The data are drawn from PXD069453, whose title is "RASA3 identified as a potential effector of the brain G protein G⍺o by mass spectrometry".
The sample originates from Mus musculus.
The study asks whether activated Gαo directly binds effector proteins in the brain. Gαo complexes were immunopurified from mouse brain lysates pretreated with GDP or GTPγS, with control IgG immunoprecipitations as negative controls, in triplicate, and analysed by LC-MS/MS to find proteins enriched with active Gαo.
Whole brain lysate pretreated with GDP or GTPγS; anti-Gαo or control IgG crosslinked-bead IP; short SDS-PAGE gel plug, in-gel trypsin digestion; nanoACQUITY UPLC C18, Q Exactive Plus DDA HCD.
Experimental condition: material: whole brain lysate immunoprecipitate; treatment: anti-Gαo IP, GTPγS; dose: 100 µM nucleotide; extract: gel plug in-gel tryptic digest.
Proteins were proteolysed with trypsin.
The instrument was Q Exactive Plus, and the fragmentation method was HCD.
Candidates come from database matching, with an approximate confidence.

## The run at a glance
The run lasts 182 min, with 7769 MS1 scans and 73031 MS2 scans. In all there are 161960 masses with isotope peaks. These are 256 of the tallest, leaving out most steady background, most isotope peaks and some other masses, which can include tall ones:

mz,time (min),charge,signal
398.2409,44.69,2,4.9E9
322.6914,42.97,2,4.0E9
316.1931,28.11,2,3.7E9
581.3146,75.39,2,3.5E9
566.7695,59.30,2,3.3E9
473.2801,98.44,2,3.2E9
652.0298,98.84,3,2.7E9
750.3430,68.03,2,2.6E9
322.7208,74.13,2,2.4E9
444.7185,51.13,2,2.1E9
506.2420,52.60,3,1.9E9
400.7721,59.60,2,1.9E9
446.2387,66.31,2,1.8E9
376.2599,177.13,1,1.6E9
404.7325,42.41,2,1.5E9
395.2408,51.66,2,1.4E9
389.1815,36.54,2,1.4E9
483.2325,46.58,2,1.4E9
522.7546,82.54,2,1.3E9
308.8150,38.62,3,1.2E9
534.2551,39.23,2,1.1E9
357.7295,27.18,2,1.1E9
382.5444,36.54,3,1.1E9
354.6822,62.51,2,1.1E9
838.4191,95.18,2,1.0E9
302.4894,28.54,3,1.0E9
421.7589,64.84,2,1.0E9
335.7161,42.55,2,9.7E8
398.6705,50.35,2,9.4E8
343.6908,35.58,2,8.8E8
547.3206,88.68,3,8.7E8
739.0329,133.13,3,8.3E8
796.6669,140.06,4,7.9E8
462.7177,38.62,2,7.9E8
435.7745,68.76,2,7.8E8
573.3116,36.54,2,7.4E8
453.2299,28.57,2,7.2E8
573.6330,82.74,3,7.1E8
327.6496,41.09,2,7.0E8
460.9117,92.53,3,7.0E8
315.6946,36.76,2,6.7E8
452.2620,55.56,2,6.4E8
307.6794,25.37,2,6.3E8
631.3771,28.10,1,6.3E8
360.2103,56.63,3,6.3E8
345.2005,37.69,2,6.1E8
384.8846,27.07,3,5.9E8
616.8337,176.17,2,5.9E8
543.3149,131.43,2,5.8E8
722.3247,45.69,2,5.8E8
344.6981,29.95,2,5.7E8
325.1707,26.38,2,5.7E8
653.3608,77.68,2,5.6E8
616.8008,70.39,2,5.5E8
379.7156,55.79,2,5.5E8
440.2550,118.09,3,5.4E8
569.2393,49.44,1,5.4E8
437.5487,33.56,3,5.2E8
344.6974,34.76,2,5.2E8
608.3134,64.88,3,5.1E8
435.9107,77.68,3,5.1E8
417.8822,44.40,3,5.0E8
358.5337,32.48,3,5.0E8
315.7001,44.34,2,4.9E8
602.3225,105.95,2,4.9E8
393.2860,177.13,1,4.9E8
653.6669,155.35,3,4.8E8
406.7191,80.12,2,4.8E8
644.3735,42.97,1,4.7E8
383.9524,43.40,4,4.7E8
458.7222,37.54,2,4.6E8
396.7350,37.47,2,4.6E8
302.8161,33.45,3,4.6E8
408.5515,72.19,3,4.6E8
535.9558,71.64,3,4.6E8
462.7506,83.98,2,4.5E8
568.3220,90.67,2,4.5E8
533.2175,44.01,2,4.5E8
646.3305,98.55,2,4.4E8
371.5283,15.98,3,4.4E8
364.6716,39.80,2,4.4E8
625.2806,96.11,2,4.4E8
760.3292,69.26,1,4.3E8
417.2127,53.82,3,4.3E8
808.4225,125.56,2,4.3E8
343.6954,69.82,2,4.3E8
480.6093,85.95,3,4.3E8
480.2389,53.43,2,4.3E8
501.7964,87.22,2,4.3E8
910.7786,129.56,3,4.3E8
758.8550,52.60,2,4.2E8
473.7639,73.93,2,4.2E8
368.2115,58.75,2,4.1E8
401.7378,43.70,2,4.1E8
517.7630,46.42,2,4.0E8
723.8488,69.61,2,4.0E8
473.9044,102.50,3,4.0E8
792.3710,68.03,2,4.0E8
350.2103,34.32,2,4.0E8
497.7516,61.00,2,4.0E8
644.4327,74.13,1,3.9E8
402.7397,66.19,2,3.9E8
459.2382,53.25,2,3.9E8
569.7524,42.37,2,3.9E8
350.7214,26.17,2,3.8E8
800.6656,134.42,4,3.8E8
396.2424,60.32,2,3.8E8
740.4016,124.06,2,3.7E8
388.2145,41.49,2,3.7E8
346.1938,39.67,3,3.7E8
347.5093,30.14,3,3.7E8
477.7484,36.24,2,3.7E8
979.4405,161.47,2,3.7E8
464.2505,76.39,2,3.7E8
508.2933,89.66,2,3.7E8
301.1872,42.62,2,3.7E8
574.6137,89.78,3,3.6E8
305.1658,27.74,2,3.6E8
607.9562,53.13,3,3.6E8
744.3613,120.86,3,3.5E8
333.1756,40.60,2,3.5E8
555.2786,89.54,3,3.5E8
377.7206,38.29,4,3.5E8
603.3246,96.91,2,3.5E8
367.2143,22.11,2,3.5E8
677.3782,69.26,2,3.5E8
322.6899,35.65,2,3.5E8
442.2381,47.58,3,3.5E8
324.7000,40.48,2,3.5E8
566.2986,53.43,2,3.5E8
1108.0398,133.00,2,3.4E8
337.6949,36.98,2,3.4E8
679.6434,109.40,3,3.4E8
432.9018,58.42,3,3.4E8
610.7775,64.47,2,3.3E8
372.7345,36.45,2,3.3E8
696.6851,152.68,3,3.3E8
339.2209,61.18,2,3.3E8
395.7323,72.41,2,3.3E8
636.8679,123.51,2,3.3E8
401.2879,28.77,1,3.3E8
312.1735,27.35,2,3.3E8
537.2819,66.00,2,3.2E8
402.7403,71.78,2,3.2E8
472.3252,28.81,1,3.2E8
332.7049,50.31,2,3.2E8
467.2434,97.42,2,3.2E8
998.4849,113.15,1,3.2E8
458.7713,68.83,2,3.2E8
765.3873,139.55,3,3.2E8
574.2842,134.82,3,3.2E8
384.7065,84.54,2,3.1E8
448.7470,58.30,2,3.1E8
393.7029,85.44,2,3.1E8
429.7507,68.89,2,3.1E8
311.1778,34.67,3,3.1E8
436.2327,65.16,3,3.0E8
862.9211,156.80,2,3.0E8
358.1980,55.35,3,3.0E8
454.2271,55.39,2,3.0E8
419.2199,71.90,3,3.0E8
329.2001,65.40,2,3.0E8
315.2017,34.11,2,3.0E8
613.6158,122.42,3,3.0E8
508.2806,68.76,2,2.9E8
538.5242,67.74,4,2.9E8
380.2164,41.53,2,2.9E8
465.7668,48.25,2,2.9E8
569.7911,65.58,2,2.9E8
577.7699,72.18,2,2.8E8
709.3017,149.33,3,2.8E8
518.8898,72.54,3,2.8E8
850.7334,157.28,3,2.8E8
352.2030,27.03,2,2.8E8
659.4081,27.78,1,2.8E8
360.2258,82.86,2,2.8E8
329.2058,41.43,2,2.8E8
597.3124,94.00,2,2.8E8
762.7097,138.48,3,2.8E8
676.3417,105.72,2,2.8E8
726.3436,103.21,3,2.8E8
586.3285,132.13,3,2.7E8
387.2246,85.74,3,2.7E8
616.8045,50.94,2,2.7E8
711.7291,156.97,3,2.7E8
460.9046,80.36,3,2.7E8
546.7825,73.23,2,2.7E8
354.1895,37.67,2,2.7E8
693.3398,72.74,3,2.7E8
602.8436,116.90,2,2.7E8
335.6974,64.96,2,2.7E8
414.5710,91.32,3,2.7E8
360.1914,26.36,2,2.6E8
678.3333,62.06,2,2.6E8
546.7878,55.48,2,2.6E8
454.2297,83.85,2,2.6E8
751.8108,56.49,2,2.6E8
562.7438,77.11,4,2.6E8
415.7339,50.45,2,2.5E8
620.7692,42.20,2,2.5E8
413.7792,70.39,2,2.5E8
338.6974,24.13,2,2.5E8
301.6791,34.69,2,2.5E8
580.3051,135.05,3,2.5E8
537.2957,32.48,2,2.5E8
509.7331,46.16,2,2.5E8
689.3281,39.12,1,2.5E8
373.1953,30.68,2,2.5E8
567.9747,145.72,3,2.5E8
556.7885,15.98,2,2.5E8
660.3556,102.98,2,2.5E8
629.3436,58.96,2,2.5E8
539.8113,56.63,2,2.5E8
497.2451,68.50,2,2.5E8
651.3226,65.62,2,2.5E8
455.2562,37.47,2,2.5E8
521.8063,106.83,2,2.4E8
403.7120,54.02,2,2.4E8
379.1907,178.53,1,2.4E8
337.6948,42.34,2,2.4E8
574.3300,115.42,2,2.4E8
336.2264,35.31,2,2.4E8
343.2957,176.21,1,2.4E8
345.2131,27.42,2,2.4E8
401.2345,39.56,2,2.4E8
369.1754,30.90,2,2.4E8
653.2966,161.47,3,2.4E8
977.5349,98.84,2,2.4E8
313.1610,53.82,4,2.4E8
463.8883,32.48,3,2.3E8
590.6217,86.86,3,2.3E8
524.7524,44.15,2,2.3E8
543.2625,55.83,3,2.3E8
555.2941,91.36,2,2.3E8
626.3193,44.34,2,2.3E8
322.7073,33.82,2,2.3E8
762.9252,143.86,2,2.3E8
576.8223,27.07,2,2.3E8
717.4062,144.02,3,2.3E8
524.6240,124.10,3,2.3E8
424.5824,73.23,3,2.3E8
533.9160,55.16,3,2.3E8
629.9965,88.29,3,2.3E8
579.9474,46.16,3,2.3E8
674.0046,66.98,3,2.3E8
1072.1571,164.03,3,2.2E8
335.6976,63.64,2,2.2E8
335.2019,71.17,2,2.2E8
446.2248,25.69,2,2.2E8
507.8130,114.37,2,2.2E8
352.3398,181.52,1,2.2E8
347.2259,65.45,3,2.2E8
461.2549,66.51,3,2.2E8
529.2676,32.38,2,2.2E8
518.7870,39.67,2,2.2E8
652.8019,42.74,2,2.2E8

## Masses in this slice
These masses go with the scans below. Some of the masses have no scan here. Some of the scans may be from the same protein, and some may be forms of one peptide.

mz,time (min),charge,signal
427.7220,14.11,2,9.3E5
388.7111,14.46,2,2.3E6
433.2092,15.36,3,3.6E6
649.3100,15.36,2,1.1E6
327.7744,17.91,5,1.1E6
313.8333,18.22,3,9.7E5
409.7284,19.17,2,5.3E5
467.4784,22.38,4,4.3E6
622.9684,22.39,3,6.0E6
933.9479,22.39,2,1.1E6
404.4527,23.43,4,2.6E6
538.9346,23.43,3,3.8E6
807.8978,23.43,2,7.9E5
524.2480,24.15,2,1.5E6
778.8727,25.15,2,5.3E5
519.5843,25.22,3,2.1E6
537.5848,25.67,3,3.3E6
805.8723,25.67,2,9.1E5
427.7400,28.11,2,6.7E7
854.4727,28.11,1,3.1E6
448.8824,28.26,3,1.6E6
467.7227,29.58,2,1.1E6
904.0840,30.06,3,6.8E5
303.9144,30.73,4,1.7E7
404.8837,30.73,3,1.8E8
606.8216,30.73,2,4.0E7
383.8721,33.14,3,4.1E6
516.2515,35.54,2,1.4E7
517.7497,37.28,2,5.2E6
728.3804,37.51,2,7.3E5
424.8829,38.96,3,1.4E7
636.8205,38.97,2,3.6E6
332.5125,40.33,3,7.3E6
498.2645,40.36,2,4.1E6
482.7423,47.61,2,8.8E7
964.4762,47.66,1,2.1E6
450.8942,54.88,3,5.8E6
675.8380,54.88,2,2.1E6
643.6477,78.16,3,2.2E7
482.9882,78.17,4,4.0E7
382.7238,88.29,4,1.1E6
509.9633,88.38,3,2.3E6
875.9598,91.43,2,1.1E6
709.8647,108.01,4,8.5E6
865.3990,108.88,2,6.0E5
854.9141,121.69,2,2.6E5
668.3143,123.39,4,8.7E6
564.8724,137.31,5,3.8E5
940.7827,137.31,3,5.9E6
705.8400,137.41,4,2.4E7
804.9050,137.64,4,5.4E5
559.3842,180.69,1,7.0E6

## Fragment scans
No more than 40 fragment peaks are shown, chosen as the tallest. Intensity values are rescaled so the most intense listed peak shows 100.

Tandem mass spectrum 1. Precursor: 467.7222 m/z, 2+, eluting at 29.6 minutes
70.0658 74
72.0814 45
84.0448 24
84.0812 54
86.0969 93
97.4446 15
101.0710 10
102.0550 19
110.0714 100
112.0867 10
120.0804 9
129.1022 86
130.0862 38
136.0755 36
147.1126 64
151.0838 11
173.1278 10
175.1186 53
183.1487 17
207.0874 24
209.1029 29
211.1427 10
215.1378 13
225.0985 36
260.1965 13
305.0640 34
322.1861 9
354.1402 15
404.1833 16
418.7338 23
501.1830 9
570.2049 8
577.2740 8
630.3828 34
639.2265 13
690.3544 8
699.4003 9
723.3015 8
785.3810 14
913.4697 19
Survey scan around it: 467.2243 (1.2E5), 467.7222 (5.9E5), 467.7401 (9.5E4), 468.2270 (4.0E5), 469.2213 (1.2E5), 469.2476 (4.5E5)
Annotated peaks:
70.0658,P immonium
72.0814,V immonium
84.0812,K-NH3 immonium
86.0969,L/I immonium
110.0714,H immonium
129.1022,y1-H2O
130.0862,y1-NH3
147.1126,y1
207.0874,b2-H3PO4
260.1965,y2
305.0640,b2
418.7338,precursor-H3PO4++
501.1830,b4
570.2049,b5-H2O
577.2740,b6-H3PO4
630.3828,y6
690.3544,b7-H3PO4
699.4003,y7-H3PO4
Interpretation: HS[Phospho]PVSSLK
Reliability: very high

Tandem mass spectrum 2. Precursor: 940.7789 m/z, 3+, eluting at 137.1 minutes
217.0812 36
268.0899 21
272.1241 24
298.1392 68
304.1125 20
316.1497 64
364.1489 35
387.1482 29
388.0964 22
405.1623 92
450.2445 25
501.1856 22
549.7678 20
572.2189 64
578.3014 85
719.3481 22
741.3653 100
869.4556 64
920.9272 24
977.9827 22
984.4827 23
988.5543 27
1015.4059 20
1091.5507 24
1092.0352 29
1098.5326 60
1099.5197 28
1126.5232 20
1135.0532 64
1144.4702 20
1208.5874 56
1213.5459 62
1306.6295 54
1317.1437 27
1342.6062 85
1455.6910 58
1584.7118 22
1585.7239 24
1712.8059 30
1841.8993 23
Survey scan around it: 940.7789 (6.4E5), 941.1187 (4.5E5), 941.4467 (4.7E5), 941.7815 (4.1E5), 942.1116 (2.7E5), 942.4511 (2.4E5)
Annotated peaks:
217.0812,internal-TD
272.1241,b3-H2O
298.1392,internal-SEV-H2O
304.1125,internal-STD
316.1497,internal-SEV
364.1489,internal-TDF
387.1482,b4-H2O
405.1623,b4
450.2445,y3
549.7678,y8++
578.3014,y4
719.3481,y11-H2O++
741.3653,y5
869.4556,y6
920.9272,y14++
984.4827,y7
1091.5507,y17++
1098.5326,y8
1126.5232,y18-NH3++
1135.0532,y18++
1208.5874,y19++
1213.5459,y9
1342.6062,y10
1455.6910,y11
1584.7118,y12
1585.7239,y12 13C
1712.8059,y13
Interpretation: TSTDFSEVIKQELEDNDKYQQFR
Reliability: very high

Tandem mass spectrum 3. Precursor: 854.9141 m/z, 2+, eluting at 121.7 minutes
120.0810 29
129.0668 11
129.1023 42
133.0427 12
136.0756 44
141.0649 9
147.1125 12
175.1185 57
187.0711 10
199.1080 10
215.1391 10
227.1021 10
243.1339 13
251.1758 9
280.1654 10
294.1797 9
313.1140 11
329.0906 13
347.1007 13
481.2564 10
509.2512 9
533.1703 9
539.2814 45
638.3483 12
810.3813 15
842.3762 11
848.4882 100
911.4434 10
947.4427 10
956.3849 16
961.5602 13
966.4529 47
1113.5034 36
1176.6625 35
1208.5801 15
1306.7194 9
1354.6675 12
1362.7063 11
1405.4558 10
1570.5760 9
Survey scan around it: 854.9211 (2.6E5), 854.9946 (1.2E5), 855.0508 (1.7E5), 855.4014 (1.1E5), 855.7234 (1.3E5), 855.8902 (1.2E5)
Annotated peaks:
120.0810,F immonium
129.1023,y1-H2O
133.0427,C(cam) immonium
147.1125,y1
187.0711,b2
294.1797,y2
329.0906,b3-H2O
347.1007,b3
533.1703,b5
539.2814,y5
638.3483,y6
848.4882,y8
961.5602,y9
1176.6625,y11
1362.7063,y13
Interpretation: [Acetyl]-GSC[Carbamidomethyl]GESQLPLVSSAFK
Reliability: high

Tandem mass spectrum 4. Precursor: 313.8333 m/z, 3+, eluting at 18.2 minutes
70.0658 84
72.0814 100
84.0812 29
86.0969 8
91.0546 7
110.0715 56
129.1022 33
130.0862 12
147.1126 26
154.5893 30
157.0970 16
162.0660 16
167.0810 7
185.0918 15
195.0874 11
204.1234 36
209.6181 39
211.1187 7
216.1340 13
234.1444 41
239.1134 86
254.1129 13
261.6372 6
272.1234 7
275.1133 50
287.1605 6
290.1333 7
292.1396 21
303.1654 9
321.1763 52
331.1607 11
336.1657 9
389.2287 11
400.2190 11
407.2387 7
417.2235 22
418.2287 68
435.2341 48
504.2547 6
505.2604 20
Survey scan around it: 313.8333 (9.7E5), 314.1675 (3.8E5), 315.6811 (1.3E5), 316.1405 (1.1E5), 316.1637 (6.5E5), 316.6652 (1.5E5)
Annotated peaks:
70.0658,P immonium
72.0814,V immonium
84.0812,K-NH3 immonium
110.0715,H immonium
129.1022,y1-H2O
130.0862,y1-NH3
147.1126,y1
157.0970,internal-SP-CO
167.0810,internal-SP-H2O
185.0918,internal-SP
209.6181,y4++
211.1187,a2
216.1340,y2-H2O
234.1444,y2
239.1134,b2
254.1129,internal-SPS-H2O
261.6372,b5++
272.1234,internal-SPS
303.1654,y3-H2O
321.1763,y3
336.1657,b3
400.2190,y4-H2O
407.2387,a4
417.2235,b4-H2O
418.2287,y4
435.2341,b4
504.2547,b5-H2O
505.2604,y5
Interpretation: HTPVSPSSK
Reliability: very high

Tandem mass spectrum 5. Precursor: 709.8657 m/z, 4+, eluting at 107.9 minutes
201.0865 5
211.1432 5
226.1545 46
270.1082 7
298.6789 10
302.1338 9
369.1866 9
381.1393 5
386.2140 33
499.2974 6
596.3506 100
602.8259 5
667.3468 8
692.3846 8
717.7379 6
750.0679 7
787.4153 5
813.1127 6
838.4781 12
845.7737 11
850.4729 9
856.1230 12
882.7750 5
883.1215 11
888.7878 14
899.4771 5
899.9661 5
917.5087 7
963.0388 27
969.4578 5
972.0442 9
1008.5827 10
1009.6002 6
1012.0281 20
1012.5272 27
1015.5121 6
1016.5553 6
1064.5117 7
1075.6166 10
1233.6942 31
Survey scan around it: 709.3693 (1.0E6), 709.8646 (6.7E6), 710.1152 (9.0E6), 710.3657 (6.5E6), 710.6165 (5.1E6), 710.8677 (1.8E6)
Annotated peaks:
201.0865,internal-AE
211.1432,internal-LP
226.1545,internal-PK
298.6789,y5++
302.1338,b3
369.1866,y3-NH3
386.2140,y3
499.2974,y4
596.3506,y5
750.0679,y20+++
838.4781,y7
845.7737,y23+++
888.7878,y24+++
899.4771,y16++
963.0388,y18-H3PO4++
1008.5827,y9
1012.0281,y18++
1012.5272,y18++ 13C
1015.5121,b20-H3PO4++
1064.5117,b20++
1075.6166,y20-H3PO4++
1233.6942,y11
Interpretation: TAEGTEPKPQGAIRS[Phospho]PQGLELPLPNR
Reliability: high

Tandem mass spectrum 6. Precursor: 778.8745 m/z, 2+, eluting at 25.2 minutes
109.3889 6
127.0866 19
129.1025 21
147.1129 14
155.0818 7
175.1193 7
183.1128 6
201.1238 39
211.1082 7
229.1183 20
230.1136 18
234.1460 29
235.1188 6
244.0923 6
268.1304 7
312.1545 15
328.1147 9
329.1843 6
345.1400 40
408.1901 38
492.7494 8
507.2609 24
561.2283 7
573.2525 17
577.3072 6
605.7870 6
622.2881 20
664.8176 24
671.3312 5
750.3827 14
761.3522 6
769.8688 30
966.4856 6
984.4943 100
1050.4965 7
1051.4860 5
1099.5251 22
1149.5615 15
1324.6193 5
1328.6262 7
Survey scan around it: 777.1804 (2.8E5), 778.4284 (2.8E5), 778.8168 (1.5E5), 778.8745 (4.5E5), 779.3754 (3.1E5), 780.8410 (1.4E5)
Annotated peaks:
129.1025,y1-H2O
147.1129,y1
201.1238,a2
211.1082,b2-H2O
229.1183,b2
230.1136,internal-TQ
234.1460,y2
235.1188,internal-PH
244.0923,internal-QD
312.1545,b3-H2O
329.1843,internal-VTQ
345.1400,internal-TQD
408.1901,y3
492.7494,y8++
507.2609,y4
573.2525,b5
577.3072,internal-PHKDV
605.7870,y10-NH3++
622.2881,y5
664.8176,y11++
750.3827,y6
769.8688,precursor-H2O++
966.4856,y8-H2O
984.4943,y8
1050.4965,b9
1099.5251,y9
1149.5615,b10
1328.6262,y11
Interpretation: EVTQDPHKDVC[Propionamide]SK
Reliability: high

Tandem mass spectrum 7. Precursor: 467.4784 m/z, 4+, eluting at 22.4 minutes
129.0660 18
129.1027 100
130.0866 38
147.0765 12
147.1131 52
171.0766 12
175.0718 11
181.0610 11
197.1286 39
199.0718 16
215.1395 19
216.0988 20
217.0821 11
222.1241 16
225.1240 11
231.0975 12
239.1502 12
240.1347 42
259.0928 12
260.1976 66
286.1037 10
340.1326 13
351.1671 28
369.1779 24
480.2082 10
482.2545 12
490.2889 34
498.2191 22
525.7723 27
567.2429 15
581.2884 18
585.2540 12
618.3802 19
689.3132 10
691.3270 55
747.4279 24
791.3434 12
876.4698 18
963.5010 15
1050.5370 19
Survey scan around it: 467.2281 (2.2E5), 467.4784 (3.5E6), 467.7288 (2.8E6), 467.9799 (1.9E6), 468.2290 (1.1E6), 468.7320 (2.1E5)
Annotated peaks:
129.1027,y1-H2O
130.0866,y1-NH3
147.0765,internal-SS-CO
147.1131,y1
175.0718,internal-SS
199.0718,internal-ES-H2O
216.0988,internal-SQ
217.0821,internal-ES
231.0975,internal-TE
239.1502,b2-H2O
240.1347,b2-NH3
259.0928,internal-EE
260.1976,y2
369.1779,b3-NH3
482.2545,y8++
490.2889,y4
498.2191,b4-NH3
525.7723,y9++
581.2884,y10-NH3++
585.2540,b5-NH3
618.3802,y5
689.3132,b6
747.4279,y6
876.4698,y7
963.5010,y8
1050.5370,y9
Interpretation: QKEESSQSSEEKTELK
Reliability: very high

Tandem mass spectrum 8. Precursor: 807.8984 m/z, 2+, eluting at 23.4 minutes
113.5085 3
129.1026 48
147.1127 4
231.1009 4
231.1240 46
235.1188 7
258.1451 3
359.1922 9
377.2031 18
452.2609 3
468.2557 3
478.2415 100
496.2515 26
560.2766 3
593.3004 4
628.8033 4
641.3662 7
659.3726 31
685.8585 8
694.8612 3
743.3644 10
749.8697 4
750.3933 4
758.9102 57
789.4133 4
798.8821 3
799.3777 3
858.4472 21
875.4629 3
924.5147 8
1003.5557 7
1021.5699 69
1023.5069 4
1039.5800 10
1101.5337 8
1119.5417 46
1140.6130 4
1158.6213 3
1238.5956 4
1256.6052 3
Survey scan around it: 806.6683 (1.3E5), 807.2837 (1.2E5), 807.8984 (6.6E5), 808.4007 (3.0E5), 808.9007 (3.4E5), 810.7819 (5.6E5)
Annotated peaks:
129.1026,y1-H2O
147.1127,y1
231.1009,b2
235.1188,internal-HP
258.1451,y2-H2O
359.1922,b3
377.2031,y3
468.2557,a4
478.2415,b4-H2O
496.2515,b4
560.2766,y10++
593.3004,b5
628.8033,y11++
641.3662,y6-H2O
659.3726,y6
685.8585,b13-H3PO4++
758.9102,precursor-H3PO4++
799.3777,precursor-NH3++
858.4472,b8-H3PO4
924.5147,y9-H3PO4
1021.5699,y10-H3PO4
1101.5337,y10-H2O
1119.5417,y10
1140.6130,b11-H3PO4
1158.6213,y11-H3PO4
1238.5956,b11
1256.6052,y11
Interpretation: TEKHPPVS[Phospho]PGKTEK
Reliability: very high

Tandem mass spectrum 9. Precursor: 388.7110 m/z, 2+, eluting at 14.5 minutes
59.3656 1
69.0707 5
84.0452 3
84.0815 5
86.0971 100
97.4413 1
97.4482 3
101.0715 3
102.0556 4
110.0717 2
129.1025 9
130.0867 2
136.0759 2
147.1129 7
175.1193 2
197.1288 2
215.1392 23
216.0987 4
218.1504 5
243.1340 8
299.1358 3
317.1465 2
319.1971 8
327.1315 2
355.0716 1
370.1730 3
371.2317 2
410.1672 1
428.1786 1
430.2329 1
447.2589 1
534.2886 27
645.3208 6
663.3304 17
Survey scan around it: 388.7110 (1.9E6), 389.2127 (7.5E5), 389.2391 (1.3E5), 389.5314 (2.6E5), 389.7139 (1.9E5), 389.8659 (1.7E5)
Annotated peaks:
84.0452,E-H2O immonium
84.0815,K-NH3 immonium
86.0971,L/I immonium
101.0715,Q immonium
102.0556,E immonium
129.1025,y1-H2O
130.0867,y1-NH3
147.1129,y1
215.1392,a2
216.0987,internal-SQ
218.1504,y2
243.1340,b2
299.1358,internal-SQT-H2O
317.1465,internal-SQT
319.1971,y3
430.2329,y4-NH3
447.2589,y4
534.2886,y5
645.3208,y6-H2O
663.3304,y6
Interpretation: IESQTAK
Reliability: very high

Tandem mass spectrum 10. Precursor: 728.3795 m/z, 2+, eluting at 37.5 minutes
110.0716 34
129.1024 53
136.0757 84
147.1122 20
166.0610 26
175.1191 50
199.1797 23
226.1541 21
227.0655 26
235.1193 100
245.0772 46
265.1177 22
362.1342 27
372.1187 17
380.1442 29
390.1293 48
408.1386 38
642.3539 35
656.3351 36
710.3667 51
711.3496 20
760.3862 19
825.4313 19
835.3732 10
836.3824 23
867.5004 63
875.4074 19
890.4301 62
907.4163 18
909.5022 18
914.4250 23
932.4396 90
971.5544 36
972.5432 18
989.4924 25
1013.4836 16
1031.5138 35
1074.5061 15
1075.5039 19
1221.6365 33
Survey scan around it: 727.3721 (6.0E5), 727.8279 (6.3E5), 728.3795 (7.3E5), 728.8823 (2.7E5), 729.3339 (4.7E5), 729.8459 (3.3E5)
Annotated peaks:
175.1191,y1
642.3539,y6
867.5004,y8
Interpretation: TAEGTEPKPQ[Deamidated]GAIR
Reliability: low
Not ruled out: PHSYPALSAEQKK (very low)

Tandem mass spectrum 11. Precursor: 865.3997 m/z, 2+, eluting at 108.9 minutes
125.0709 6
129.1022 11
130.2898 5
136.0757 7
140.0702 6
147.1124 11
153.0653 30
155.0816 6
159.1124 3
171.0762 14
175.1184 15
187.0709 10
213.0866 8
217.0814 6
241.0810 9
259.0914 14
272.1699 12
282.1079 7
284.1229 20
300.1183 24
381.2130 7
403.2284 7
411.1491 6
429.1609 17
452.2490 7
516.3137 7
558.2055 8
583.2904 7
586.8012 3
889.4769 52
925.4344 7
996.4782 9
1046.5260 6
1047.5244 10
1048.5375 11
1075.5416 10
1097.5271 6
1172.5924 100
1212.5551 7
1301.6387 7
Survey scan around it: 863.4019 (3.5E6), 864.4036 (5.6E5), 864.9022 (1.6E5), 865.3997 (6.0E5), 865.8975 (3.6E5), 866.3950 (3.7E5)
Annotated peaks:
153.0653,b2-H2O
155.0816,internal-PG
171.0762,b2
175.1184,y1
187.0709,internal-GE
241.0810,internal-EE-H2O
259.0914,internal-EE
282.1079,b3-H2O
284.1229,internal-EPG
300.1183,b3
403.2284,y3
411.1491,b4-H2O
429.1609,b4
516.3137,y4
558.2055,b5
586.8012,y10++
889.4769,y7
1075.5416,y9
1172.5924,y10
1301.6387,y11
Interpretation: [Acetyl]-AGEEEPGEPFEIVER
Reliability: moderate

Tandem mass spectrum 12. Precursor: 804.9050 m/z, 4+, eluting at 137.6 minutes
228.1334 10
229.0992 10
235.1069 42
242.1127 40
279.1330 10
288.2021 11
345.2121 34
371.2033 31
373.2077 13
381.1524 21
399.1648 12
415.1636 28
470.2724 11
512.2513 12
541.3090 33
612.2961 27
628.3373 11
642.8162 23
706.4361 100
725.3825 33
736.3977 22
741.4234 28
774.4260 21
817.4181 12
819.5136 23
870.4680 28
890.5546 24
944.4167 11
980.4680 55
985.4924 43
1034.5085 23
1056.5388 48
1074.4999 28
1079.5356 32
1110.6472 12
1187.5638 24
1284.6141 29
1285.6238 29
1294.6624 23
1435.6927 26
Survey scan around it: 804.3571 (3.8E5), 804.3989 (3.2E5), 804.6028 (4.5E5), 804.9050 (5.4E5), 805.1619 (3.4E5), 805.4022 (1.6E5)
Annotated peaks:
371.2033,y3
415.1636,internal-PMAD
470.2724,y4
541.3090,y5
612.2961,b6
642.8162,y12++
725.3825,b7
741.4234,y7
817.4181,b15++
870.4680,y8
985.4924,y9
1056.5388,y10
1187.5638,y11
1284.6141,y12
1285.6238,y12 13C
1294.6624,y24-NH3++
Interpretation: SPQGLELPLPNRDSEVLSPMADESLAVSHK
Reliability: high

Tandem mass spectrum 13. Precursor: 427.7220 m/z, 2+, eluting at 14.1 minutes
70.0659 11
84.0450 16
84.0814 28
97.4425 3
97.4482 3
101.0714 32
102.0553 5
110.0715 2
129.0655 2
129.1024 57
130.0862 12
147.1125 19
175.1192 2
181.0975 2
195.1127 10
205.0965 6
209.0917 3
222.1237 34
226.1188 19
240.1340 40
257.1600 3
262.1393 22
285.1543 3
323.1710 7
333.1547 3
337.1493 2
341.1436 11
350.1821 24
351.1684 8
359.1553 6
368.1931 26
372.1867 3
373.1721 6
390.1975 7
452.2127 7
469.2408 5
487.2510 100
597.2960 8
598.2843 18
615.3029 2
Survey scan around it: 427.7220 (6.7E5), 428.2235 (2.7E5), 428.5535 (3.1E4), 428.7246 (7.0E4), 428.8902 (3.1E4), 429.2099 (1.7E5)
Annotated peaks:
70.0659,P immonium
84.0450,a1
84.0814,K-NH3 immonium
101.0714,Q immonium
129.1024,y1-H2O
130.0862,y1-NH3
147.1125,y1
222.1237,b2-H2O
226.1188,internal-QP
240.1340,b2
257.1600,internal-KQ
262.1393,y2
341.1436,internal-PQD
350.1821,b3-H2O
351.1684,b3-NH3
368.1931,b3
372.1867,y3-H2O
373.1721,y3-NH3
390.1975,y3
469.2408,y4-H2O
487.2510,y4
597.2960,y5-H2O
598.2843,y5-NH3
615.3029,y5
Interpretation: [Gln->pyro-Glu]-QKQPQDK
Reliability: very high

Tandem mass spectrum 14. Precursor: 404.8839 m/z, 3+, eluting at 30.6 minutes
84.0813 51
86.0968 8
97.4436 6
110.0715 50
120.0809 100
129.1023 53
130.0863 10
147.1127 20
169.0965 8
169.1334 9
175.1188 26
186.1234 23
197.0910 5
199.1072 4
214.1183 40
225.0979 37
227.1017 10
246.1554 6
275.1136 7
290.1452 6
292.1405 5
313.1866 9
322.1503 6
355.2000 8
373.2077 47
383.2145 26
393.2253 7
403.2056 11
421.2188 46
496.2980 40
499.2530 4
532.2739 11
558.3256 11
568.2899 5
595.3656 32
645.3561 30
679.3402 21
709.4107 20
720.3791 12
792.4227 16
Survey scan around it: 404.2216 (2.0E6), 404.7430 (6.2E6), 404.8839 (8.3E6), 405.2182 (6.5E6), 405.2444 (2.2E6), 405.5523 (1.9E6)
Annotated peaks:
84.0813,K-NH3 immonium
110.0715,H immonium
120.0809,F immonium
129.1023,y1-H2O
130.0863,y1-NH3
147.1127,y1
186.1234,internal-GK
199.1072,internal-PE-CO
225.0979,b2
227.1017,internal-PE
322.1503,b3
355.2000,y3-H2O
373.2077,y3
393.2253,a4
403.2056,b4-H2O
421.2188,b4
558.3256,y5
568.2899,b5
645.3561,y6
792.4227,y7
Interpretation: HSPVFSGKPEK
Reliability: very high

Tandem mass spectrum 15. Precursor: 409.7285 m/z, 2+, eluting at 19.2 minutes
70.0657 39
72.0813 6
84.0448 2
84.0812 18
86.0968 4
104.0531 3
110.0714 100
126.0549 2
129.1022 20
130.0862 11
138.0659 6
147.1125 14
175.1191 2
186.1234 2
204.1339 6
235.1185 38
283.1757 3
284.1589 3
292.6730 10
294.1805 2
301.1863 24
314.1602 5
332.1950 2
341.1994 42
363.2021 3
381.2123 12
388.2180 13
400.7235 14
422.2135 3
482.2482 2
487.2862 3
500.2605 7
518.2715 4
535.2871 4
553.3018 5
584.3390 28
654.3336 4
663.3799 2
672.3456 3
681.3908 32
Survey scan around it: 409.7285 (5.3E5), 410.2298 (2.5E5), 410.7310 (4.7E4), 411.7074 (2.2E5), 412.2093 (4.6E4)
Annotated peaks:
70.0657,P immonium
72.0813,V immonium
84.0812,K-NH3 immonium
110.0714,H immonium
129.1022,y1-H2O
130.0862,y1-NH3
147.1125,y1
186.1234,y2-H2O
204.1339,y2
235.1185,b2
283.1757,y3-H2O
284.1589,y3-NH3
292.6730,y6++
294.1805,internal-PPV
301.1863,y3
314.1602,b3-H2O
332.1950,y7-H2O++
341.1994,y7++
381.2123,internal-PPVS
388.2180,y4
400.7235,precursor-H2O++
487.2862,y5
500.2605,b5-H2O
518.2715,b5
535.2871,internal-PPVSPG
584.3390,y6
654.3336,b7-H2O
663.3799,y7-H2O
672.3456,b7
681.3908,y7
Interpretation: HPPVSPGK
Reliability: very high

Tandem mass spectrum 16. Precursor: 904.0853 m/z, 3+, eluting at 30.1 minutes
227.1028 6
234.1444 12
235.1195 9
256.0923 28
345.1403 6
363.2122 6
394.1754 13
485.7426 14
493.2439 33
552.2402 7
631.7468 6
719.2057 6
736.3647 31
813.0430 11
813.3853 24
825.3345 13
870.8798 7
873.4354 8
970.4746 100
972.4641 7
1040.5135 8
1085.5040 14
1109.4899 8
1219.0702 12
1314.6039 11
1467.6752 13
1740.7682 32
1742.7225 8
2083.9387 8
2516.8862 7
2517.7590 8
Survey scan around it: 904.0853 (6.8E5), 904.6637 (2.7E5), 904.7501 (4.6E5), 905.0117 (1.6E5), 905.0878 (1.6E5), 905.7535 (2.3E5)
Annotated peaks:
227.1028,internal-EP
234.1444,y2
235.1195,internal-PH
256.0923,b3-H2O
345.1403,internal-TQD
363.2122,internal-PHK
394.1754,y3
485.7426,y8++
493.2439,y4
552.2402,internal-PSTEH
736.3647,y6
825.3345,b8
870.8798,b16++
970.4746,y8
1085.5040,y9
1109.4899,b20++
1219.0702,y21++
1314.6039,y11
1740.7682,b16
Interpretation: GSEPSTEHSQKEVTQDPHKDVC[Carbamidomethyl]SK
Reliability: high

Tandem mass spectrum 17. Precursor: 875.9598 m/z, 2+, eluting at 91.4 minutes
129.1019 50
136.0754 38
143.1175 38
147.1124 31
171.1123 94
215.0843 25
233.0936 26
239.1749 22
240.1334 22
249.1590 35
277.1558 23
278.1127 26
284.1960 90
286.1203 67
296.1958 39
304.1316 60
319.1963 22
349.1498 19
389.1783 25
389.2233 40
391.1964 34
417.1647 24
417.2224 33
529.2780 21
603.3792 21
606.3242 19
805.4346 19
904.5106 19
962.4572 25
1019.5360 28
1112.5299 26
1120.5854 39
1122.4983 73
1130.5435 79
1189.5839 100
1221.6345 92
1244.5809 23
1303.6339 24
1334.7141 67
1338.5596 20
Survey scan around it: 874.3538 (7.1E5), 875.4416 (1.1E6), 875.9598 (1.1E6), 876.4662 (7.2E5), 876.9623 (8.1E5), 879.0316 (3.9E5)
Annotated peaks:
129.1019,y1-H2O
147.1124,y1
215.0843,b2-H2O
233.0936,b2
286.1203,b3-H2O
304.1316,b3
389.2233,a4
417.2224,b4
603.3792,y6
805.4346,y8
904.5106,y9
1019.5360,y10
1120.5854,y11
1130.5435,b11-H2O
1221.6345,y12
1334.7141,y13
Interpretation: MTAILTTDVSDKAGSLK
Reliability: high

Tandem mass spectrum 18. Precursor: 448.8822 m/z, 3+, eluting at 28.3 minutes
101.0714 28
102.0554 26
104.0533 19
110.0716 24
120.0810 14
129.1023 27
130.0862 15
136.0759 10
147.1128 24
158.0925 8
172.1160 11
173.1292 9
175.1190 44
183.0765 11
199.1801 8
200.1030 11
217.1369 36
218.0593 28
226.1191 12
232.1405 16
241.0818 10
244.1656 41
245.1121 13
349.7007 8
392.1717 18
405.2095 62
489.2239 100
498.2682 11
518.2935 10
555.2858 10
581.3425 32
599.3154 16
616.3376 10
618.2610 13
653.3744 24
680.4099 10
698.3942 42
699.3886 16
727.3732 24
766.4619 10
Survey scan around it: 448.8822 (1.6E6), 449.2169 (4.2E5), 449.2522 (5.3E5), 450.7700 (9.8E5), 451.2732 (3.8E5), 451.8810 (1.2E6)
Annotated peaks:
101.0714,Q immonium
102.0554,E immonium
158.0925,y1-NH3
175.1190,y1
232.1405,y2
392.1717,y3
489.2239,y4
498.2682,b4
599.3154,b5
618.2610,y5
727.3732,b6
Interpretation: [Delta:H(2)C(2)]-VRDTTQEPC[Carbamidomethyl]GR
Reliability: high

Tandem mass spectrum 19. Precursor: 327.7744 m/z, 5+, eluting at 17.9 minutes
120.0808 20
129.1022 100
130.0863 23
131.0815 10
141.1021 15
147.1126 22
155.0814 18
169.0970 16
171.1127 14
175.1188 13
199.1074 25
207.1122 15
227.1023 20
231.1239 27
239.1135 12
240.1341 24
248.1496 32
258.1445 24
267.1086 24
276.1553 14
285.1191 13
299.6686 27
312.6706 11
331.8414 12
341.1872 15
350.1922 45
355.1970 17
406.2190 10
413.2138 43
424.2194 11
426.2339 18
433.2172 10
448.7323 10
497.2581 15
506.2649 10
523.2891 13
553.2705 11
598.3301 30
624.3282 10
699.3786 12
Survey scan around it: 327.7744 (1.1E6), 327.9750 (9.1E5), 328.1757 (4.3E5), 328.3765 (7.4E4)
Annotated peaks:
129.1022,y1-H2O
130.0863,y1-NH3
141.1021,internal-PA-CO
147.1126,y1
155.0814,internal-PG
169.0970,internal-PA
171.1127,a2
199.1074,b2
207.1122,y3++
227.1023,internal-PE
239.1135,internal-HE-CO
258.1445,y2-H2O
267.1086,internal-HE
276.1553,y2
299.6686,y5++
312.6706,b6++
341.1872,y6-H2O++
350.1922,y6++
355.1970,internal-PEK
413.2138,y3
424.2194,b9-H2O++
426.2339,internal-EKPA
448.7323,y9-H2O++
497.2581,y10-H2O++
506.2649,y10++
523.2891,internal-PEKPA
598.3301,y5
624.3282,b6
699.3786,y6
Interpretation: TPEKPAPGSATGKHEK
Reliability: very high

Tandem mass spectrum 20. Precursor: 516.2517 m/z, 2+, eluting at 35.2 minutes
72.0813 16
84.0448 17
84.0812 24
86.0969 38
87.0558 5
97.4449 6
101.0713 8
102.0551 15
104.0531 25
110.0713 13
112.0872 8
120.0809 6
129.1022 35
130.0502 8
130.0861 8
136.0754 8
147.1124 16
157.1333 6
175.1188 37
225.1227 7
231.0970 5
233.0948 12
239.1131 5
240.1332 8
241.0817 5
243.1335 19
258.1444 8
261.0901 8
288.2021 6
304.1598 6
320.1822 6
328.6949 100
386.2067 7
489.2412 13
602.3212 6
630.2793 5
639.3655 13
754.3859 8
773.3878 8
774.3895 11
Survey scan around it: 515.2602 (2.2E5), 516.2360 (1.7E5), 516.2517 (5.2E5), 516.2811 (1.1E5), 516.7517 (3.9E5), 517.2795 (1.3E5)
Annotated peaks:
72.0813,V immonium
84.0448,E-H2O immonium
102.0551,E immonium
104.0531,M immonium
112.0872,R-NH3 immonium
175.1188,y1
233.0948,a2
261.0901,b2
304.1598,y2
320.1822,y5-NH3++
328.6949,y5++
386.2067,y6++
754.3859,y6-NH3
Interpretation: MEDPVRER
Reliability: high

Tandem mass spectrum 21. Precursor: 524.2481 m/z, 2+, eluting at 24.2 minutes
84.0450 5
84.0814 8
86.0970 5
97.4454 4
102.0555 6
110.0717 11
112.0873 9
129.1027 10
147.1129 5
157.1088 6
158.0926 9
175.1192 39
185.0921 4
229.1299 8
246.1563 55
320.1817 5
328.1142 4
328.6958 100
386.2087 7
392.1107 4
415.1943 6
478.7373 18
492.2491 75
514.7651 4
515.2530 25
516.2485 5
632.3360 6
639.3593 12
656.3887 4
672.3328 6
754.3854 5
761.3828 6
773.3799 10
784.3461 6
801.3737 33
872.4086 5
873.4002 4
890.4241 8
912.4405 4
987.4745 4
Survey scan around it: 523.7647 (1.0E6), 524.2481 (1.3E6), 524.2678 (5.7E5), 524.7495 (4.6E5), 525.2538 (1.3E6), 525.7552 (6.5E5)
Against scan 20, this peptide measures about 15.99 Da heavier. Shared peaks include that scan's y1, y5++ and y6++.
Annotated peaks:
84.0450,E-H2O immonium
102.0555,E immonium
112.0873,R-NH3 immonium
157.1088,y1-H2O
158.0926,y1-NH3
175.1192,y1
320.1817,y5-NH3++
328.1142,b3-CH4SO
328.6958,y5++
386.2087,y6++
392.1107,b3
492.2491,precursor-CH4SO++
639.3593,y5-NH3
656.3887,y5
754.3854,y6-NH3
Interpretation: M[Oxidation]EDPVRER
Reliability: high

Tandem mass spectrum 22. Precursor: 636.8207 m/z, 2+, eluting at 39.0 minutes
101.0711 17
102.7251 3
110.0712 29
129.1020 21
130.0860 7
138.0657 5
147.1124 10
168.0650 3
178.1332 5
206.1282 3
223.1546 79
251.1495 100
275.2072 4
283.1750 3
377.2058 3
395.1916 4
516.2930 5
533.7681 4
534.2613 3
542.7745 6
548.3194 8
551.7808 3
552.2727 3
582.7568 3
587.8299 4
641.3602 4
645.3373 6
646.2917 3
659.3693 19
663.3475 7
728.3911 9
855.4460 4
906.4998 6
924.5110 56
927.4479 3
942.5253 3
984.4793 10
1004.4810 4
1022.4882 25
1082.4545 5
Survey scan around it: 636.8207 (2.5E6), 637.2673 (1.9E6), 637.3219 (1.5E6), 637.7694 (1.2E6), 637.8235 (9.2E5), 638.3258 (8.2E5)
Annotated peaks:
110.0712,H immonium
129.1020,y1-H2O
130.0860,y1-NH3
147.1124,y1
223.1546,a2
251.1495,b2
283.1750,internal-PGK
377.2058,y3
516.2930,b5-H3PO4
587.8299,precursor-H3PO4++
641.3602,y6-H2O
646.2917,internal-PVS[Phospho]PGK
659.3693,y6
728.3911,y7-H3PO4
924.5110,y9-H3PO4
1004.4810,y9-H2O
1022.4882,y9
Interpretation: HLPVS[Phospho]PGKTEK
Reliability: very high

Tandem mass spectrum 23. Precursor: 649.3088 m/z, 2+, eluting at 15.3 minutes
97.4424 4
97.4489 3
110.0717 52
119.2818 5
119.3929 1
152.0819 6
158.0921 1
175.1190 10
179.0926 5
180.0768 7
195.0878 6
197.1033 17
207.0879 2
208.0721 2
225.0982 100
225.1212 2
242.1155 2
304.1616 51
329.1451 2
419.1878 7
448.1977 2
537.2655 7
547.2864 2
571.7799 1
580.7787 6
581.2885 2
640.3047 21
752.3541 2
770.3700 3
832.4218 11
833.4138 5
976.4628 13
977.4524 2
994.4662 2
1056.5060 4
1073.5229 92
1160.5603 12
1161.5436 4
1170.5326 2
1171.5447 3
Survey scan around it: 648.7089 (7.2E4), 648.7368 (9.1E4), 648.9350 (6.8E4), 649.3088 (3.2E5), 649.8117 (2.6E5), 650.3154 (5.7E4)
Annotated peaks:
110.0717,H immonium
158.0921,y1-NH3
175.1190,y1
197.1033,a2
207.0879,b2-H2O
225.0982,b2
242.1155,internal-SPG
304.1616,y2
329.1451,internal-SPGS
419.1878,y3
448.1977,b5-H2O
537.2655,y10++
547.2864,y4
571.7799,y11-H2O++
580.7787,y11++
640.3047,precursor-H2O++
832.4218,y7
976.4628,y9
994.4662,b10
1056.5060,y10-NH3
1073.5229,y10
1160.5603,y11
Interpretation: HSPGSPSTKN[Deamidated]ER
Reliability: very high

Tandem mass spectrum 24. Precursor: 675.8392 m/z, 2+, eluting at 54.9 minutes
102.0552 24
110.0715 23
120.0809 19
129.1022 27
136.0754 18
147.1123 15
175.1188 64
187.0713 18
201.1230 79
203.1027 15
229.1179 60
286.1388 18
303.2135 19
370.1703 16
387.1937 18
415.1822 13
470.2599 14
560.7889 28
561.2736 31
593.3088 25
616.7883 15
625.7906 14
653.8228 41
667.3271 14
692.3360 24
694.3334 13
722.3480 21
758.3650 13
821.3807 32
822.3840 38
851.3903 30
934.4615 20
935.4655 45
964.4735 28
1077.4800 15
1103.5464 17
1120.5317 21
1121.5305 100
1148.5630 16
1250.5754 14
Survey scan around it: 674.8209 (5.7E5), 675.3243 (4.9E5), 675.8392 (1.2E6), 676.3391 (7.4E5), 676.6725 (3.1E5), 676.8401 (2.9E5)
Annotated peaks:
102.0552,E immonium
175.1188,y1
203.1027,a2
370.1703,b3-NH3
387.1937,b3
560.7889,y9++
593.3088,y5
667.3271,precursor-NH3++
722.3480,y6
758.3650,b6
851.3903,y7
964.4735,y8
1077.4800,b9
1103.5464,y9-NH3
Interpretation: TERIEETMSVR
Reliability: very high

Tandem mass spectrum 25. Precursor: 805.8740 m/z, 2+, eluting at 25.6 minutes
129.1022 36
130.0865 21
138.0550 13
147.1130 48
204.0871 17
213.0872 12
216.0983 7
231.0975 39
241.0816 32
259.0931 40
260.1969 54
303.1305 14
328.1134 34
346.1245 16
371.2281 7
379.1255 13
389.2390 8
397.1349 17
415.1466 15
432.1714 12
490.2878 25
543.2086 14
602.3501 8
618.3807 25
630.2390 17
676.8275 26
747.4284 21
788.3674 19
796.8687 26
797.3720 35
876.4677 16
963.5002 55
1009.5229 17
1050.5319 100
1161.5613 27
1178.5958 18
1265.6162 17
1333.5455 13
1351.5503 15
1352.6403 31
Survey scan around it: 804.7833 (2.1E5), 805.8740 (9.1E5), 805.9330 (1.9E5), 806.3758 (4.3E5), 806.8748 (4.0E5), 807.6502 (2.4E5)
Against scan 7, the neutral mass is about 256.15 Da lighter. Recurring here: that scan's y1, y2, y4, y5, y6, y7, y8 and y9.
Annotated peaks:
129.1022,y1-H2O
130.0865,y1-NH3
147.1130,y1
216.0983,internal-SQ
231.0975,a2
241.0816,b2-H2O
259.0931,b2
260.1969,y2
303.1305,internal-SSQ
328.1134,b3-H2O
346.1245,b3
371.2281,y3-H2O
389.2390,y3
415.1466,b4-H2O
432.1714,internal-ESSQ
490.2878,y4
543.2086,b5-H2O
618.3807,y5
630.2390,b6-H2O
676.8275,y12++
747.4284,y6
796.8687,precursor-H2O++
797.3720,precursor-H2O++ 13C
876.4677,y7
963.5002,y8
1050.5319,y9
1161.5613,y10-NH3
1178.5958,y10
1265.6162,y11
1333.5455,b12-H2O
1351.5503,b12
Interpretation: EESSQSSEEKTELK
Reliability: very high

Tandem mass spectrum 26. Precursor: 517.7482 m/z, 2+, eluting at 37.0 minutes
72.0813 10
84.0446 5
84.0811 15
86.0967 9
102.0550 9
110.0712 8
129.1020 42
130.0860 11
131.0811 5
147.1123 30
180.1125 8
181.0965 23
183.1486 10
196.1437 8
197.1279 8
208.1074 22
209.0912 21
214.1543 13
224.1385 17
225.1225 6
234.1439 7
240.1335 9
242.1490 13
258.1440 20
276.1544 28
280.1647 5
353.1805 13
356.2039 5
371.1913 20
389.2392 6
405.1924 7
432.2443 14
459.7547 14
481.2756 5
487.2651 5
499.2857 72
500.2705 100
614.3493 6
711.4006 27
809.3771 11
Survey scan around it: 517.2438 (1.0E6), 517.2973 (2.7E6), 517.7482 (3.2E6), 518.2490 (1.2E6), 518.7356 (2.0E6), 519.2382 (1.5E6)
Annotated peaks:
84.0446,Q-NH3 immonium
84.0811,K-NH3 immonium
86.0967,L/I immonium
129.1020,y1-H2O
130.0860,y1-NH3
147.1123,y1
208.1074,b2-H2O
209.0912,b2-NH3
234.1439,y2
356.2039,y7-H3PO4++
405.1924,y7++
432.2443,y4
614.3493,y6-H3PO4
711.4006,y7-H3PO4
809.3771,y7
Interpretation: QPPIS[Phospho]PTSK
Reliability: high

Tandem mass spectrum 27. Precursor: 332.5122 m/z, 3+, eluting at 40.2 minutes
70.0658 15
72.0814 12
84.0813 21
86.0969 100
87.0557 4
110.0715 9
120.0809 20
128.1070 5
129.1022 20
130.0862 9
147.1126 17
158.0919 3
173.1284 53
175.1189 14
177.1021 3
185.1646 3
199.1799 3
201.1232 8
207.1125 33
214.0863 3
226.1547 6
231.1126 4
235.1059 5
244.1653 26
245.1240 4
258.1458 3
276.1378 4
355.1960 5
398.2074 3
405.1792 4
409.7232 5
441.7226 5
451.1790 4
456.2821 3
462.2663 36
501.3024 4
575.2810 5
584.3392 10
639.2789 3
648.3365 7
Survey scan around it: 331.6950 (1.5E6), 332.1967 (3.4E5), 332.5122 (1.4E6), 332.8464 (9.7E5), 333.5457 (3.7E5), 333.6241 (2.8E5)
Annotated peaks:
70.0658,P immonium
84.0813,K-NH3 immonium
86.0969,L/I immonium
120.0809,F immonium
129.1022,y1-H2O
130.0862,y1-NH3
147.1126,y1
173.1284,a2
201.1232,b2
207.1125,internal-SF-CO
226.1547,y2-H2O
235.1059,internal-SF
244.1653,y2
258.1458,internal-KE
276.1378,internal-M[Oxidation]K
355.1960,y3-H2O
398.2074,y6++
405.1792,internal-M[Oxidation]KE
409.7232,y7-CH4SO++
441.7226,y7++
501.3024,y4
584.3392,y5-CH4SO
648.3365,y5
Interpretation: LSFM[Oxidation]KEPK
Reliability: very high

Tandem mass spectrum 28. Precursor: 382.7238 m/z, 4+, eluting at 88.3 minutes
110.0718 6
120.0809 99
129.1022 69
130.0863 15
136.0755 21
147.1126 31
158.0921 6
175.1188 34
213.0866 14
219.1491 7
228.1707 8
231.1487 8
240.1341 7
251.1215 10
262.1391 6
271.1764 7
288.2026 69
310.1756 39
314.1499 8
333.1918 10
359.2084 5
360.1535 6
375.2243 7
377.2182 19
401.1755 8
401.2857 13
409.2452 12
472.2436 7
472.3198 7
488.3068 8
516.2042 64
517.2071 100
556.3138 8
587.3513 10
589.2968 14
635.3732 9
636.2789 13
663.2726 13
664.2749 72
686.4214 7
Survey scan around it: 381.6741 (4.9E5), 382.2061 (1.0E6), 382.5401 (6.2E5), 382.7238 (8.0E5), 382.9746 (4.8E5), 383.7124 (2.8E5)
Annotated peaks:
158.0921,y1-NH3
175.1188,y1
228.1707,b2
271.1764,y2-NH3
288.2026,y2
401.2857,y3
472.2436,b4
472.3198,y4
587.3513,y5
686.4214,y6
Interpretation: VKEDLEKVN[Deamidated]AILR
Reliability: very high

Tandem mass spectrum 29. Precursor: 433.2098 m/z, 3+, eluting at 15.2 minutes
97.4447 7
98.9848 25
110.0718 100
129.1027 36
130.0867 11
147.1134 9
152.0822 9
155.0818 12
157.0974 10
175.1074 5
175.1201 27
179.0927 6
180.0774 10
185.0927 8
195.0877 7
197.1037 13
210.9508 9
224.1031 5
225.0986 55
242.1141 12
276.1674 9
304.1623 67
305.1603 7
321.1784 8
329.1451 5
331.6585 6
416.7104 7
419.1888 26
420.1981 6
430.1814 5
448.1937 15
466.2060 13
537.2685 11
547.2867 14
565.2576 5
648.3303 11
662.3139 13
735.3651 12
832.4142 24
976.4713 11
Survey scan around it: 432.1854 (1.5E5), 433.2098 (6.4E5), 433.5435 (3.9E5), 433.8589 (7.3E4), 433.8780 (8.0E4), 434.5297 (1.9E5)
The same neutral mass as scan 23, in a different charge state and at about the same time. Shared peaks include scan 23's b2, y1, y2, y3, y4, y7, y9 and y10++.
Annotated peaks:
110.0718,H immonium
155.0818,internal-PG
157.0974,internal-SP-CO
175.1201,y1
185.0927,internal-SP
197.1037,a2
224.1031,internal-SPG-H2O
225.0986,b2
242.1141,internal-SPG
304.1623,y2
329.1451,internal-SPGS
416.7104,y7++
419.1888,y3
448.1937,b5-H2O
466.2060,b5
537.2685,y10++
547.2867,y4
648.3303,y5
735.3651,y6
832.4142,y7
976.4713,y9
Interpretation: HSPGSPSTKN[Deamidated]ER
Reliability: very high

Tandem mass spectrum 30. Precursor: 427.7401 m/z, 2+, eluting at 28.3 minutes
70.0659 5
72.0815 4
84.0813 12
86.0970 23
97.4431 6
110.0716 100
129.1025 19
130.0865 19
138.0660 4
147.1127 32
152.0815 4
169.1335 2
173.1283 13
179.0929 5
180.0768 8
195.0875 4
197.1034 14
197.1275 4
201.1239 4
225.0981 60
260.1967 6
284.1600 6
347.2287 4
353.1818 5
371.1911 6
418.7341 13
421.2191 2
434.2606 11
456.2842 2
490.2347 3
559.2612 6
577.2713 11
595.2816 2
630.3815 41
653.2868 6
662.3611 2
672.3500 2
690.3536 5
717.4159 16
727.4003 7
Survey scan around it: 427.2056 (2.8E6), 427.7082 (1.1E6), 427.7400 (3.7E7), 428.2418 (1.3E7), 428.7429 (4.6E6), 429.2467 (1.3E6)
Relative to scan 1, this peptide measures about 79.96 Da lighter. The peaks in common include that scan's y1, y2 and y6. Moved by the same mass: that scan's b2 to 225.0981, b4 to 421.2191.
Annotated peaks:
70.0659,P immonium
72.0815,V immonium
84.0813,K-NH3 immonium
86.0970,L/I immonium
110.0716,H immonium
129.1025,y1-H2O
130.0865,y1-NH3
147.1127,y1
169.1335,internal-PV-CO
173.1283,internal-SL-CO
197.1034,a2
197.1275,internal-PV
201.1239,internal-SL
225.0981,b2
260.1967,y2
284.1600,internal-SPV
347.2287,y3
371.1911,internal-SPVS
418.7341,precursor-H2O++
421.2191,b4
434.2606,y4
577.2713,b6-H2O
595.2816,b6
630.3815,y6
690.3536,b7-H2O
717.4159,y7
Interpretation: HSPVSSLK
Reliability: very high

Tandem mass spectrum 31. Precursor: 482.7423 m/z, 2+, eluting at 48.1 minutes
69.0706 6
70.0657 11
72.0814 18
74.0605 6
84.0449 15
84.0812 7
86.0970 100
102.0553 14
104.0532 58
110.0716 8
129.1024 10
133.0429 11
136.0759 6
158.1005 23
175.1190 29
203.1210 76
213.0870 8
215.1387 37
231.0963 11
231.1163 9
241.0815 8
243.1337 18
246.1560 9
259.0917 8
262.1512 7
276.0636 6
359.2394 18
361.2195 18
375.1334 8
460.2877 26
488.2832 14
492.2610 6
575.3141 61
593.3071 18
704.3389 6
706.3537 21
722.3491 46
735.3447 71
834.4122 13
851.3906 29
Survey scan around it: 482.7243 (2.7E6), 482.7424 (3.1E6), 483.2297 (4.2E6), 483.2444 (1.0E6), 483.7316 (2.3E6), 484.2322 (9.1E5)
Compared with scan 24, the neutral mass is about 386.19 Da lighter. Shared peaks include scan 24's y1, y5, y6 and y7.
Annotated peaks:
72.0814,V immonium
74.0605,T immonium
84.0449,E-H2O immonium
86.0970,L/I immonium
102.0553,E immonium
104.0532,M immonium
175.1190,y1
213.0870,internal-ET-H2O
215.1387,a2
231.0963,internal-ET
241.0815,internal-EE-H2O
243.1337,b2
259.0917,internal-EE
361.2195,y3
492.2610,y4
593.3071,y5
704.3389,y6-H2O
722.3491,y6
851.3906,y7
Interpretation: IEETMSVR
Reliability: very high
Probable second peptide in the scan: MVC[Carbamidomethyl]DVVSR (2+), giving b2 231.1163, y2 262.1512, y4 460.2877, y5 575.3141, y6 735.3447, y7 834.4122

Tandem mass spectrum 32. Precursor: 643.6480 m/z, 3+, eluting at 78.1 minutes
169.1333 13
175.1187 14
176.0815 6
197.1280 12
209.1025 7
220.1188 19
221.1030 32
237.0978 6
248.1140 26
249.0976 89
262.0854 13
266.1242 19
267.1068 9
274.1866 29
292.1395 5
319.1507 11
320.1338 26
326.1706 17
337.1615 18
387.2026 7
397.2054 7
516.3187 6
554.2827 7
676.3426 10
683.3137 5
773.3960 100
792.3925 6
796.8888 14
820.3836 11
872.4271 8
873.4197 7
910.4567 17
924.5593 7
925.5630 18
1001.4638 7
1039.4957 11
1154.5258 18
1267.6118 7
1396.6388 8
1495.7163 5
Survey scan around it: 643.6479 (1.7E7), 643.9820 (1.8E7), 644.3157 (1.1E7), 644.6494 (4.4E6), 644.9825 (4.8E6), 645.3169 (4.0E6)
Annotated peaks:
169.1333,internal-PV-CO
175.1187,y1
197.1280,internal-PV
209.1025,internal-HA
248.1140,b2-H2O
249.0976,b2-NH3
266.1242,b2
267.1068,internal-EH
274.1866,y2
319.1507,b3-H2O
320.1338,b3-NH3
326.1706,internal-PVE
337.1615,b3
387.2026,y6++
397.2054,internal-APVE
516.3187,y4
554.2827,internal-PVEID
676.3426,y5
773.3960,y6
796.8888,y13++
872.4271,b8-H2O
910.4567,y7
1001.4638,b9-H2O
1039.4957,y8
1154.5258,y9
1267.6118,y10
1396.6388,y11
1495.7163,y12
Interpretation: QHAPVEIDEHPC[Carbamidomethyl]IEVR
Reliability: very high

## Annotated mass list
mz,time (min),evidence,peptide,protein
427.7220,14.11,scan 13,[Gln->pyro-Glu]-QKQPQDK,Ank2
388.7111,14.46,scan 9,IESQTAK,Ank2
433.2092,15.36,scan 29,HSPGSPSTKN[Deamidated]ER,Ank2
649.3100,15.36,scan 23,HSPGSPSTKN[Deamidated]ER,Ank2
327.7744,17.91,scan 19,TPEKPAPGSATGKHEK,Ank2
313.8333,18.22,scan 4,HTPVSPSSK,Ank2
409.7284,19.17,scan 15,HPPVSPGK,Ank2
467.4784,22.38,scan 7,QKEESSQSSEEKTELK,Ank2
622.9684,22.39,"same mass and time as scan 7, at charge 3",QKEESSQSSEEKTELK,Ank2
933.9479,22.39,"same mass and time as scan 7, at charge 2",QKEESSQSSEEKTELK,Ank2
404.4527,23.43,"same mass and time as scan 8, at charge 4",TEKHPPVS[Phospho]PGKTEK,Ank2
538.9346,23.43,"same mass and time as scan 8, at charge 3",TEKHPPVS[Phospho]PGKTEK,Ank2
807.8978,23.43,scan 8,TEKHPPVS[Phospho]PGKTEK,Ank2
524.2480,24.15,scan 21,M[Oxidation]EDPVRER,Ank2
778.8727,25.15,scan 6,EVTQDPHKDVC[Propionamide]SK,Ank2
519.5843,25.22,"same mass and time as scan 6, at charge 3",EVTQDPHKDVC[Propionamide]SK,Ank2
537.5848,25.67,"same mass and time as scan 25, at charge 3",EESSQSSEEKTELK,Ank2
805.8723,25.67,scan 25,EESSQSSEEKTELK,Ank2
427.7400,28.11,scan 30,HSPVSSLK,Ank2
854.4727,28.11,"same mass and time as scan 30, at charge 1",HSPVSSLK,Ank2
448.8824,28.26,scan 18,[Delta:H(2)C(2)]-VRDTTQEPC[Carbamidomethyl]GR,Ank2
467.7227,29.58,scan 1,HS[Phospho]PVSSLK,Ank2
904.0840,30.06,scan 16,GSEPSTEHSQKEVTQDPHKDVC[Carbamidomethyl]SK,Ank2
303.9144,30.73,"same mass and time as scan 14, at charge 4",HSPVFSGKPEK,Ank2
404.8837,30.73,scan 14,HSPVFSGKPEK,Ank2
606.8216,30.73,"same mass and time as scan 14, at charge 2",HSPVFSGKPEK,Ank2
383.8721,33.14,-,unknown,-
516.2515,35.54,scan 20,MEDPVRER,Ank2
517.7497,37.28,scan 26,QPPIS[Phospho]PTSK,Ank2
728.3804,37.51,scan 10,TAEGTEPKPQ[Deamidated]GAIR (only a guess),"Ank2, if the peptide is right"
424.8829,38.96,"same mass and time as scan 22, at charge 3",HLPVS[Phospho]PGKTEK,Ank2
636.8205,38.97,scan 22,HLPVS[Phospho]PGKTEK,Ank2
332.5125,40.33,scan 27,LSFM[Oxidation]KEPK,Ank2
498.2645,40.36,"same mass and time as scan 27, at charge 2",LSFM[Oxidation]KEPK,Ank2
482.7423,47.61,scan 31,IEETMSVR,Ank2
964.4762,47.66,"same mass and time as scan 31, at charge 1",IEETMSVR,Ank2
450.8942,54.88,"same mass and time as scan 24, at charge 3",TERIEETMSVR,Ank2
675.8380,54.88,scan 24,TERIEETMSVR,Ank2
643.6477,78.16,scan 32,QHAPVEIDEHPC[Carbamidomethyl]IEVR,Ank2
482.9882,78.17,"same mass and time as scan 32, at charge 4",QHAPVEIDEHPC[Carbamidomethyl]IEVR,Ank2
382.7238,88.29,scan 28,VKEDLEKVN[Deamidated]AILR,Ank2
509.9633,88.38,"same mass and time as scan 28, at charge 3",VKEDLEKVN[Deamidated]AILR,Ank2
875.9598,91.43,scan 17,MTAILTTDVSDKAGSLK,Ank2
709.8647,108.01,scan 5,TAEGTEPKPQGAIRS[Phospho]PQGLELPLPNR,Ank2
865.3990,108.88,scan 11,[Acetyl]-AGEEEPGEPFEIVER (uncertain),"Ank2, if the peptide is right"
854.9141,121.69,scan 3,[Acetyl]-GSC[Carbamidomethyl]GESQLPLVSSAFK,Ank2
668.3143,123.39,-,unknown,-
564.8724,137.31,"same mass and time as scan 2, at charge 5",TSTDFSEVIKQELEDNDKYQQFR,Ank2
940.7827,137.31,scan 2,TSTDFSEVIKQELEDNDKYQQFR,Ank2
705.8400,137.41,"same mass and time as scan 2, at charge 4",TSTDFSEVIKQELEDNDKYQQFR,Ank2
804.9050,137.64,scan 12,SPQGLELPLPNRDSEVLSPMADESLAVSHK,Ank2
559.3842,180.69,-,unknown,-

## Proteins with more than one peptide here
- Scans 1, 2, 3, 4, 5, 6, 7, 8, 9, 12, 13, 14, 15, 16, 17, 18, 19, 20, 21, 22, 23, 24, 25, 26, 27, 28, 29, 30, 31 and 32: 27 peptides of Ankyrin-2 (Ank2, Q8C8R3). These scans cover residues 1384-1402, 1484-1500, 1522-1534, 1571-1586, 1681-1696, 1803-1811, 1827-1857, 1882-1895, 1905-1951, 1978-1984, 2010-2016, 2043-2050, 2095-2117, 2262-2285, 2306-2321 and 2350-2393 of its 3898 residues. Scans 10 and 11 may belong here too.